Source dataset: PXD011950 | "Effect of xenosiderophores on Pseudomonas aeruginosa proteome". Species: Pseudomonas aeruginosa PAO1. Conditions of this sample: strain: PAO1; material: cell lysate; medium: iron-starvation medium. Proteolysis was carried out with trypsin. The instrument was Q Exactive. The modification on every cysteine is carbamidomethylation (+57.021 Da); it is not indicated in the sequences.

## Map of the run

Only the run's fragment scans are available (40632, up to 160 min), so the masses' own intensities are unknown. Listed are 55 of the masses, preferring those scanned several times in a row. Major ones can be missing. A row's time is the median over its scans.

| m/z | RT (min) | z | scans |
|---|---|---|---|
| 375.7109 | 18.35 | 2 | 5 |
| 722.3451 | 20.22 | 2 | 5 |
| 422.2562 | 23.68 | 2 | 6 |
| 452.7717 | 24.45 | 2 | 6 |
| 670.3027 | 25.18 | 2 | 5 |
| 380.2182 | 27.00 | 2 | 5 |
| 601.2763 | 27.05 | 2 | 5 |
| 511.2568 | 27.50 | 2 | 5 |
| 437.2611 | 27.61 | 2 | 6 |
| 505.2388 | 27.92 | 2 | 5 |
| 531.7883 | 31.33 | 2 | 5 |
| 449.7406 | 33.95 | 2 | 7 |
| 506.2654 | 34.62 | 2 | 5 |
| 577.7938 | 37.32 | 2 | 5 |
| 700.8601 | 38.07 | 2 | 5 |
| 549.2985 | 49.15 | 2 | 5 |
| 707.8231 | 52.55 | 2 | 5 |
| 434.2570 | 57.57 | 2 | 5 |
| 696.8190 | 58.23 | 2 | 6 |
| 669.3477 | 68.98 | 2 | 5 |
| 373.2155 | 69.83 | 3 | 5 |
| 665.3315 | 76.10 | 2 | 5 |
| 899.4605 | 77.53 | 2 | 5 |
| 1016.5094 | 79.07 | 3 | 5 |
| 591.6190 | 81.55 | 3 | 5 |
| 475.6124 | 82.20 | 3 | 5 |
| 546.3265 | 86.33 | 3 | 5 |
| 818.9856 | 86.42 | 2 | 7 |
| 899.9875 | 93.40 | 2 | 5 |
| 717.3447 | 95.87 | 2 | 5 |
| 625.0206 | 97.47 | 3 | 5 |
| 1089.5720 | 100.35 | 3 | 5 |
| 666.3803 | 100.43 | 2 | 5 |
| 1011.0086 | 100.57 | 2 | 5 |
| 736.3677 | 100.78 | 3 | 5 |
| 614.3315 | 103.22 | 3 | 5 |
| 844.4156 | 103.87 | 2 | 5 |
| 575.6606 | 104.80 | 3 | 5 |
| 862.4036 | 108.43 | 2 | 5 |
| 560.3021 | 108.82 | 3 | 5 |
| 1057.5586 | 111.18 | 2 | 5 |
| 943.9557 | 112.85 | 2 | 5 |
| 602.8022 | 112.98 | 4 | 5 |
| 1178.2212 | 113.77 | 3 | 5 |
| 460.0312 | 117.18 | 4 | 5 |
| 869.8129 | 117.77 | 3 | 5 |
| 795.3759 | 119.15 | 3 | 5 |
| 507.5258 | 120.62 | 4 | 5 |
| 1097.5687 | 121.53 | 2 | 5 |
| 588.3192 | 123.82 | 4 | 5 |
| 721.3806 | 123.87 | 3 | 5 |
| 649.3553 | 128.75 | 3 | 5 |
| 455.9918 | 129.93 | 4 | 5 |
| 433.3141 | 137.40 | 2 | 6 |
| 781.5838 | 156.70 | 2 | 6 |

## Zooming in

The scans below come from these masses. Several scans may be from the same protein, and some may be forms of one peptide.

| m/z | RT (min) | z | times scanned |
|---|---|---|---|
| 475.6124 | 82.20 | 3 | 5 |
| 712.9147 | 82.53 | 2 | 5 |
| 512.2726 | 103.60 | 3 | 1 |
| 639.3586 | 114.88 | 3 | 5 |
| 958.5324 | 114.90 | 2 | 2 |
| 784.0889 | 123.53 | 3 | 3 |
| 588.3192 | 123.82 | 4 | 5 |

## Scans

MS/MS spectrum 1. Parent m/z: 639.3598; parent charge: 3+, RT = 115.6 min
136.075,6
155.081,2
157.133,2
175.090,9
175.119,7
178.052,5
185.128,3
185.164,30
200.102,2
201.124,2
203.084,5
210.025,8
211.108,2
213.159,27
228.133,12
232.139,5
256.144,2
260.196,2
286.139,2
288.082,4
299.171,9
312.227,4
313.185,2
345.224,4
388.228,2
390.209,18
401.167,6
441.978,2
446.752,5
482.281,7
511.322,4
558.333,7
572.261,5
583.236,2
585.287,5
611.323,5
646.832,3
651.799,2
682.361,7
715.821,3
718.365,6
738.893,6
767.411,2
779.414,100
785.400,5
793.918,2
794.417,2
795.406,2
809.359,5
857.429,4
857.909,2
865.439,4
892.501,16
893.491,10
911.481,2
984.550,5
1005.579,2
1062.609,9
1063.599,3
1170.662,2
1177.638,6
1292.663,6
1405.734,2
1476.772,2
Annotation: y7 = 779.414, a2 = 185.164, b2 = 213.159, y7(2+) = 390.209, y8 = 892.501, internal-VQ = 228.133, y10 = 1062.609, internal-VQA = 299.171, y4 = 482.281, y1 = 175.119, y6 = 682.361, y12 = 1292.663, y11 = 1177.638, y14(2+) = 738.893, internal-LDDG = 401.167, y5 = 611.323, y2 = 232.139, y8(2+) = 446.752, internal-DDG = 288.082, y3 = 345.224, b5 = 511.322, b3 = 312.227, y12(2+) = 646.832, internal-AL = 185.128, y15-17(2+) = 794.417, b9 = 911.481, internal-DGL = 286.139, internal-AL-28 = 157.133, y9 = 1005.579, y14 = 1476.772, internal-QA = 200.102, internal-QAL = 313.185, y15-18(2+) = 793.918, y13 = 1405.734
Best match: IVVQALDDGLLPAEHLGR [0.99]
From: Pyochelin synthetase PchE (pchE, G3XCV2)

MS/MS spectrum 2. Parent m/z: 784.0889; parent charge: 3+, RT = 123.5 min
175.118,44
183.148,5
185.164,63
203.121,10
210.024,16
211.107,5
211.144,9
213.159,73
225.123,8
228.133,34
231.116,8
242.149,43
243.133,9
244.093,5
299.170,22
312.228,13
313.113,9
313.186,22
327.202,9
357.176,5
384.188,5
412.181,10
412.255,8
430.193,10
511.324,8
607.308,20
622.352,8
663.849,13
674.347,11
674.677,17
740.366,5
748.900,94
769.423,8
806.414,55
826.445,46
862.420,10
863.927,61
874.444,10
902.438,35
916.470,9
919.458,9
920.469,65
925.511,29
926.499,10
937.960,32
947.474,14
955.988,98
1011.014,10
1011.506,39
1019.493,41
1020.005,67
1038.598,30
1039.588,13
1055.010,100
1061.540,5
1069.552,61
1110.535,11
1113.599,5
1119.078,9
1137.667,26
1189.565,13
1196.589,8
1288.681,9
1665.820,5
Relative to scan 1, this peptide measures about 434.19 Da heavier. The peaks in common include scan 1's b2, b3, b5 and y1. Moved by the same mass, divided by the ion's charge: that scan's y4 to 916.470 (y7 here), y7(2+) to 607.308 (y10(2+) here), y8(2+) to 663.849 (y11(2+) here), y12(2+) to 863.927 (y15(2+) here), y14(2+) to 955.988 (y17(2+) here).
Annotation: y17(2+) = 955.988, y13(2+) = 748.900, b2 = 213.159, y16(2+) = 920.469, a2 = 185.164, y19(2+) = 1069.552, y15(2+) = 863.927, y14(2+) = 806.414, y1 = 175.118, y18-17(2+) = 1011.506, internal-VQ = 228.133, internal-QAL = 313.186, internal-VQA = 299.170, y10(2+) = 607.308, y17-17(2+) = 947.474, y11(2+) = 663.849, b3 = 312.228, y18-18(2+) = 1011.014, y7 = 916.470, y20(2+) = 1119.078, internal-VVQ = 327.202, internal-LP = 211.144, internal-VQAL = 412.255, y10-17 = 1196.589, b5 = 511.324, internal-LP-28 = 183.148
Best match: IVVQALDDGLLPAEHLGRYDR [0.99]
From: Pyochelin synthetase PchE (pchE, G3XCV2)

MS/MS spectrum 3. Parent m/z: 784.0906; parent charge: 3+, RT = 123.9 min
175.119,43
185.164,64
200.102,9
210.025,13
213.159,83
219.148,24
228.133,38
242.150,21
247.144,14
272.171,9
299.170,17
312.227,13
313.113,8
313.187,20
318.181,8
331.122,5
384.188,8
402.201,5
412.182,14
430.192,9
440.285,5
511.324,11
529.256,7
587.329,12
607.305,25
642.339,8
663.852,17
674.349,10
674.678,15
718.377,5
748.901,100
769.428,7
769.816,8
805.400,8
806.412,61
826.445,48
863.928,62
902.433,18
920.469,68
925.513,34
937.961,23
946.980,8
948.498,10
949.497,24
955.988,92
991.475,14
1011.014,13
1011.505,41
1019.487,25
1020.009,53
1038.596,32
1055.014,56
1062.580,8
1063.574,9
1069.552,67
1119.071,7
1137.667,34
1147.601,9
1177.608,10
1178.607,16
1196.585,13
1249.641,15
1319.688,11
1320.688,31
The same precursor as scan 2 and at about the same time. Recurring here: that scan's y10(2+), y11(2+), y13(2+), y14(2+), y15(2+), y16(2+), y17(2+) and y19(2+).
Annotation: y13(2+) = 748.901, y17(2+) = 955.988, b2 = 213.159, y16(2+) = 920.469, y19(2+) = 1069.552, a2 = 185.164, y15(2+) = 863.928, y14(2+) = 806.412, y18(2+) = 1020.009, y1 = 175.119, y18-17(2+) = 1011.505, internal-VQ = 228.133, y10(2+) = 607.305, internal-QAL = 313.187, internal-VQA = 299.170, y11(2+) = 663.852, y18-18(2+) = 1011.014, y10-17 = 1196.585, b3 = 312.227, b5 = 511.324, internal-QA = 200.102, y17-18(2+) = 946.980, b4 = 440.285
Best match: IVVQALDDGLLPAEHLGRYDR [0.99]
From: Pyochelin synthetase PchE (pchE, G3XCV2)

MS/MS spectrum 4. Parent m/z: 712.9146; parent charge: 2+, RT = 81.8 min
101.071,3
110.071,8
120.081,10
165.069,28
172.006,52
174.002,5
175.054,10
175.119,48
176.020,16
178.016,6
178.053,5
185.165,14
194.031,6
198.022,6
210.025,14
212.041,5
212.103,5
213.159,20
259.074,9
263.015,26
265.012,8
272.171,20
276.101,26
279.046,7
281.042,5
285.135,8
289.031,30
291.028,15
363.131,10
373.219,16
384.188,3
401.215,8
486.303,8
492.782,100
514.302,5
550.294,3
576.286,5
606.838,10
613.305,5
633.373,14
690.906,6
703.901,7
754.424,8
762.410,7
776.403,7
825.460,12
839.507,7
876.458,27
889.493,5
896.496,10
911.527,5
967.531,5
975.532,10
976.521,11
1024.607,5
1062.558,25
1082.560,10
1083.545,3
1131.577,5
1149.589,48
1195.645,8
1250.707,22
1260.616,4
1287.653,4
Annotation: y9(2+) = 492.782, y1 = 175.119, b12 = 1250.707, b2 = 213.159, a2 = 185.165, y7-17 = 825.460, y11(2+) = 606.838, y8-17 = 896.496, y10-17 = 1082.560, y6-17 = 754.424, y3 = 401.215, y11-17 = 1195.645, prec-18(2+) = 703.901, y9-17 = 967.531, b9 = 911.527, y4 = 514.302, b10 = 1024.607, y10(2+) = 550.294, y3-17 = 384.188
Best match: VLLDAAATRLPER [0.99]
From: Pyochelin synthetase PchE (pchE, G3XCV2)

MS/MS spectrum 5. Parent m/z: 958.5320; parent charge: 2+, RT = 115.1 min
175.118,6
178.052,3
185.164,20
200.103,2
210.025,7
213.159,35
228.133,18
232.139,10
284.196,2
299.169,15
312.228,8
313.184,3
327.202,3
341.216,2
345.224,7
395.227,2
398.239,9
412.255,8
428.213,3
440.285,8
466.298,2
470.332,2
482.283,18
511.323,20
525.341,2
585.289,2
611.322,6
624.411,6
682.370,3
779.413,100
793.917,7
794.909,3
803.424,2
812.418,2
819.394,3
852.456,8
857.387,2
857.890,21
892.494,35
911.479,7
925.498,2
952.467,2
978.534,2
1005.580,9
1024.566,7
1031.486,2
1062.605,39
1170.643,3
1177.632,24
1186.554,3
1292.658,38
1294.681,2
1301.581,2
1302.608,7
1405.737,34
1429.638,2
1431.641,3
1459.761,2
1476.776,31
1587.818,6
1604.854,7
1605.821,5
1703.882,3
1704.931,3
The same neutral mass as scan 1, at another charge. Shared peaks include scan 1's y7, y8, y9, y10, y11, y12, y13 and y14.
Annotation: y7 = 779.413, y10 = 1062.605, y12 = 1292.658, b2 = 213.159, y8 = 892.494, y13 = 1405.737, y14 = 1476.776, y11 = 1177.632, a2 = 185.164, b5 = 511.323, internal-VQ = 228.133, y4 = 482.283, internal-VQA = 299.169, y2 = 232.139, y9 = 1005.580, internal-VVQA = 398.239, b3 = 312.228, b4 = 440.285, internal-VQAL = 412.255, y16(2+) = 852.456, b9 = 911.479, y15 = 1604.854, b10 = 1024.566, y15-18(2+) = 793.917, y3 = 345.224, b6 = 624.411, y15-17 = 1587.818, y1 = 175.118, y5 = 611.322, internal-QAL = 313.184, internal-VVQ = 327.202, y6 = 682.370, y16 = 1703.882, internal-QALD = 428.213, internal-GLL = 284.196, internal-QA = 200.103, y14-17 = 1459.761
Best match: IVVQALDDGLLPAEHLGR [0.99]
From: Pyochelin synthetase PchE (pchE, G3XCV2)

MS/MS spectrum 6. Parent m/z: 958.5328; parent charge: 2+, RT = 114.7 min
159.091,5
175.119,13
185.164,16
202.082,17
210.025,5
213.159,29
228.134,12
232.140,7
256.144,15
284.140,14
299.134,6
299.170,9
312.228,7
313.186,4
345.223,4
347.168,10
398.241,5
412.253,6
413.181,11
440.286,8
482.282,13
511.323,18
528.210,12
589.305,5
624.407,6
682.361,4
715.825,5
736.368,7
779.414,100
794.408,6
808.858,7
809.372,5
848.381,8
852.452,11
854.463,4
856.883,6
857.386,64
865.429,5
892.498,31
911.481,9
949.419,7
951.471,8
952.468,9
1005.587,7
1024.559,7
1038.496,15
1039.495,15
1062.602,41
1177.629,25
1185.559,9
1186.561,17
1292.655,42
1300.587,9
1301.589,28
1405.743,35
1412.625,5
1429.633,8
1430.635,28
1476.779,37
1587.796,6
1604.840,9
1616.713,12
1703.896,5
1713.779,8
The same precursor as scan 5 and at about the same time. The peaks in common include scan 5's y10, y11, y12, y13, y14, y15, y16 and y16(2+).
Annotation: y7 = 779.414, y12 = 1292.655, y10 = 1062.602, y14 = 1476.779, y13 = 1405.743, y8 = 892.498, b2 = 213.159, y11 = 1177.629, b5 = 511.323, a2 = 185.164, y1 = 175.119, y4 = 482.282, internal-VQ = 228.134, y16(2+) = 852.452, b9 = 911.481, y15 = 1604.840, internal-VQA = 299.170, b4 = 440.286, b3 = 312.228, y2 = 232.140, b10 = 1024.559, y9 = 1005.587, internal-VQAL = 412.253, b6 = 624.407, y15-17 = 1587.796, y15-17(2+) = 794.408, internal-VVQA = 398.241, y16 = 1703.896, y6 = 682.361, b8 = 854.463, y3 = 345.223, internal-QAL = 313.186
Best match: IVVQALDDGLLPAEHLGR [0.99]
From: Pyochelin synthetase PchE (pchE, G3XCV2)
Probable co-eluting peptide: SNPWEDFSSQFNKGDR/2 at m/z 957.42, with b2 = 202.082, b3 = 299.134, y3 = 347.168, y5 = 589.305, y6 = 736.368, y9 = 1038.496, y10 = 1185.559, y11 = 1300.587, y12 = 1429.633

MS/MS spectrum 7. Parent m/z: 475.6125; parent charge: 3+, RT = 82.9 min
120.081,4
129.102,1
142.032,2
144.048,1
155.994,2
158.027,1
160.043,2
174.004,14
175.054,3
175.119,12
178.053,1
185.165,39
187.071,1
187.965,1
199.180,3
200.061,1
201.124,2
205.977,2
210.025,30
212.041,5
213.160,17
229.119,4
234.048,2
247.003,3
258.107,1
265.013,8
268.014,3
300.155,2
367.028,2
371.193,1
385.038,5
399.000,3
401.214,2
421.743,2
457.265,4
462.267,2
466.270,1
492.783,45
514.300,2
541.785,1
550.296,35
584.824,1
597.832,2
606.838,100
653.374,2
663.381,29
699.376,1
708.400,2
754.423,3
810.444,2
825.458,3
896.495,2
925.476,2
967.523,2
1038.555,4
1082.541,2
Same neutral mass as scan 4, at another charge. Recurring here: that scan's b2, y1, y3, y4, y9(2+), y10(2+) and y11(2+).
Annotation: y11(2+) = 606.838, y9(2+) = 492.783, a2 = 185.165, y10(2+) = 550.296, y12(2+) = 663.381, b2 = 213.160, y1 = 175.119, internal-LD = 229.119, y8(2+) = 457.265, y6-17 = 754.423, y7-17 = 825.458, y3 = 401.214, y4 = 514.300, internal-LDA = 300.155, y9-17 = 967.523, y8-17 = 896.495, y11-18(2+) = 597.832, internal-LD-28 = 201.124, y5-17 = 653.374, y7(2+) = 421.743, y10-17(2+) = 541.785, internal-DA = 187.071, internal-DAA = 258.107, internal-LDAA = 371.193
Best match: VLLDAAATRLPER [0.99]
From: Pyochelin synthetase PchE (pchE, G3XCV2)

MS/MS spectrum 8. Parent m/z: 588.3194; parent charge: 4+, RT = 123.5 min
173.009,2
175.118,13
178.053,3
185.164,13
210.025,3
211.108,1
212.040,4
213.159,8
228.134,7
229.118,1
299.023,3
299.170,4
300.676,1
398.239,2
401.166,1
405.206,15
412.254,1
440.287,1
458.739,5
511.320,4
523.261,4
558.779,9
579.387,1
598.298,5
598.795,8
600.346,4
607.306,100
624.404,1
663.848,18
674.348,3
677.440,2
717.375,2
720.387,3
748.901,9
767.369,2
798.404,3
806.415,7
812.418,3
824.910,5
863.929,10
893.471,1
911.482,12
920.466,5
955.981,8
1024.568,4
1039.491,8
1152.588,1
The same neutral mass as scan 3, at another charge and at about the same time. Shared peaks include that scan's y1, y10(2+), y11(2+), y13(2+), y14(2+), y15(2+), y16(2+) and y17(2+).
Annotation: y10(2+) = 607.306, y11(2+) = 663.848, y10(3+) = 405.206, y1 = 175.118, a2 = 185.164, b9 = 911.482, y15(2+) = 863.929, y9(2+) = 558.779, y13(2+) = 748.901, b2 = 213.159, y10-17(2+) = 598.795, y17(2+) = 955.981, internal-VQ = 228.134, y14(2+) = 806.415, y10-18(2+) = 598.298, y16(2+) = 920.466, y7(2+) = 458.739, b5 = 511.320, y8(2+) = 523.261, internal-VQA = 299.170, b10 = 1024.568, y12(2+) = 720.387, internal-VVQA = 398.239, b9-18 = 893.471, b6 = 624.404, internal-LDDG = 401.166, internal-LD = 229.118, b4 = 440.287, internal-VQAL = 412.254
Best match: IVVQALDDGLLPAEHLGRYDR [0.99]
From: Pyochelin synthetase PchE (pchE, G3XCV2)

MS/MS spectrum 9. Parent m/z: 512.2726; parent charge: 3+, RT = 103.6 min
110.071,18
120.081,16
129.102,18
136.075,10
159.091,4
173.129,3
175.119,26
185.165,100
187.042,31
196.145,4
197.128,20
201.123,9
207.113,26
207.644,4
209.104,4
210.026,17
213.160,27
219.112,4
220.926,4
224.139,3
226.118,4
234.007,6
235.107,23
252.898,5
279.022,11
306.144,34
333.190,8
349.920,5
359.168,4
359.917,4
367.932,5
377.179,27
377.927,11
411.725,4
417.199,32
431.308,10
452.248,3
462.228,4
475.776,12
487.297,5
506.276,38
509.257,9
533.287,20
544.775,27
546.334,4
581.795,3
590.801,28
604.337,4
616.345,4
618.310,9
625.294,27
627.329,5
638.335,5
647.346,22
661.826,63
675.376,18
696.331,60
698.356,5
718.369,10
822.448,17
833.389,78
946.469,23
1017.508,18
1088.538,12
Annotation: a2 = 185.165, y7 = 833.389, y12(2+) = 661.826, y6 = 696.331, internal-SFA = 306.144, y7(2+) = 417.199, y5 = 625.294, internal-SFAA = 377.179, y10(2+) = 544.775, b2 = 213.160, internal-SF-28 = 207.113, y1 = 175.119, y8 = 946.469, internal-SF = 235.107, y9 = 1017.508, imm H = 110.071, imm F = 120.081, y10 = 1088.538, y13(2+) = 718.369, imm Y = 136.075, y9(2+) = 509.257, y11(2+) = 618.310, internal-IS = 201.123, y3 = 333.190, y4 = 462.228, internal-FA = 219.112, internal-HA = 209.104, internal-IS-28 = 173.129
Best match: VISFAALHAYEASR [0.99]
From: Pyochelin synthetase PchE (pchE, G3XCV2)

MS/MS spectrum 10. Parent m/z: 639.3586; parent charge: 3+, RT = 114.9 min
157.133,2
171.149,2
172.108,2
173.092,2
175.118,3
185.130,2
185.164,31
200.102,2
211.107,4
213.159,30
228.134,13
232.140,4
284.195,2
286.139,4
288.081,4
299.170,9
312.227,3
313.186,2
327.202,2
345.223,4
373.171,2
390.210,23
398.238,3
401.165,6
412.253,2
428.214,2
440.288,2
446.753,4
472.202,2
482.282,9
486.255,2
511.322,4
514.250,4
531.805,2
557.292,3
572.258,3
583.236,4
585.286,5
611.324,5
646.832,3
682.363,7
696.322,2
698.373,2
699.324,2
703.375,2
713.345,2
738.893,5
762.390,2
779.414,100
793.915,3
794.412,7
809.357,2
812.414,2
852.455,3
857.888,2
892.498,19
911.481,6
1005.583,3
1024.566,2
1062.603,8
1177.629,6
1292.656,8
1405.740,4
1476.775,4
Same neutral mass as scan 6, at another charge and at about the same time. The peaks in common include that scan's y8, y9, y10, y11, y12, y13, y14 and y16(2+).
Annotation: y7 = 779.414, a2 = 185.164, b2 = 213.159, y7(2+) = 390.210, y8 = 892.498, internal-VQ = 228.134, y4 = 482.282, internal-VQA = 299.170, y12 = 1292.656, y10 = 1062.603, y6 = 682.363, y15-17(2+) = 794.412, internal-LDDG = 401.165, b9 = 911.481, y11 = 1177.629, y14(2+) = 738.893, y5 = 611.324, b5 = 511.322, internal-DDG = 288.081, y8(2+) = 446.753, y2 = 232.140, internal-DGL = 286.139, y3 = 345.223, y14 = 1476.775, y13 = 1405.740, b3 = 312.227, y16(2+) = 852.455, y15-18(2+) = 793.915, y9 = 1005.583, y12(2+) = 646.832, y1 = 175.118, internal-VVQA = 398.238, internal-QAL = 313.186, y13(2+) = 703.375, internal-VVQ = 327.202, y7-17 = 762.390, internal-QA = 200.102, internal-VQAL = 412.253, y10(2+) = 531.805, internal-AL-28 = 157.133, internal-GLL = 284.195, b4 = 440.288, internal-QA-28 = 172.108, b10 = 1024.566, internal-AL = 185.130, internal-QALD = 428.214
Best match: IVVQALDDGLLPAEHLGR [0.99]
From: Pyochelin synthetase PchE (pchE, G3XCV2)

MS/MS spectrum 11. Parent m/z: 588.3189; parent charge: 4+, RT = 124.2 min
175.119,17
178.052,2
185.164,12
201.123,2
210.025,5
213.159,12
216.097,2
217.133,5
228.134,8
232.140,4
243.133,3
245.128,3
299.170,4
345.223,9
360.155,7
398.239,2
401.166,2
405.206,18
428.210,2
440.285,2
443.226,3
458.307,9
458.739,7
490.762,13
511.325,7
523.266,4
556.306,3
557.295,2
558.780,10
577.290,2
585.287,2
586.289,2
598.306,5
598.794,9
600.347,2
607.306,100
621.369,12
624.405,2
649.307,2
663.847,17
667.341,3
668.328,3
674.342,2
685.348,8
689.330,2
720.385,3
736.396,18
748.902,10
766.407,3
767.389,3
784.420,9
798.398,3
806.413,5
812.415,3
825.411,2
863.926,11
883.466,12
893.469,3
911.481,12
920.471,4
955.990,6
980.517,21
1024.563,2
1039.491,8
Same neutral mass as scan 2, at another charge. Recurring here: that scan's y1, y10(2+), y11(2+), y13(2+), y14(2+), y15(2+), y16(2+) and y17(2+).
Annotation: y10(2+) = 607.306, y10(3+) = 405.206, y11(2+) = 663.847, y1 = 175.119, b9 = 911.481, a2 = 185.164, b2 = 213.159, y15(2+) = 863.926, y13(2+) = 748.902, y9(2+) = 558.780, y10-17(2+) = 598.794, internal-VQ = 228.134, y7(2+) = 458.739, b5 = 511.325, y17(2+) = 955.990, y14(2+) = 806.413, y10-18(2+) = 598.306, internal-VQA = 299.170, y16(2+) = 920.471, y8(2+) = 523.266, y12(2+) = 720.385, b9-18 = 893.469, internal-VVQA = 398.239, b10 = 1024.563, b6 = 624.405, internal-LDDG = 401.166, b4 = 440.285, y5-17 = 649.307, internal-QALD = 428.210
Best match: IVVQALDDGLLPAEHLGRYDR [0.99]
From: Pyochelin synthetase PchE (pchE, G3XCV2)

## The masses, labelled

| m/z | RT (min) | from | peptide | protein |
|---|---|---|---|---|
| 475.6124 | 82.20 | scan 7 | VLLDAAATRLPER | pchE |
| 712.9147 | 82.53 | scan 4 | VLLDAAATRLPER | pchE |
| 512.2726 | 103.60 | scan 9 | VISFAALHAYEASR | pchE |
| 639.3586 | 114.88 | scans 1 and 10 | IVVQALDDGLLPAEHLGR | pchE |
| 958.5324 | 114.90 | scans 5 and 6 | IVVQALDDGLLPAEHLGR | pchE |
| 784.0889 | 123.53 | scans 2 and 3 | IVVQALDDGLLPAEHLGRYDR | pchE |
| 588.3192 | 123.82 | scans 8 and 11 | IVVQALDDGLLPAEHLGRYDR | pchE |

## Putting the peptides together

- Scans 1, 2, 3, 4, 5, 6, 7, 8, 9, 10 and 11: 4 peptides of Pyochelin synthetase PchE (pchE, G3XCV2). These scans cover residues 1163-1210 of its 1438 residues.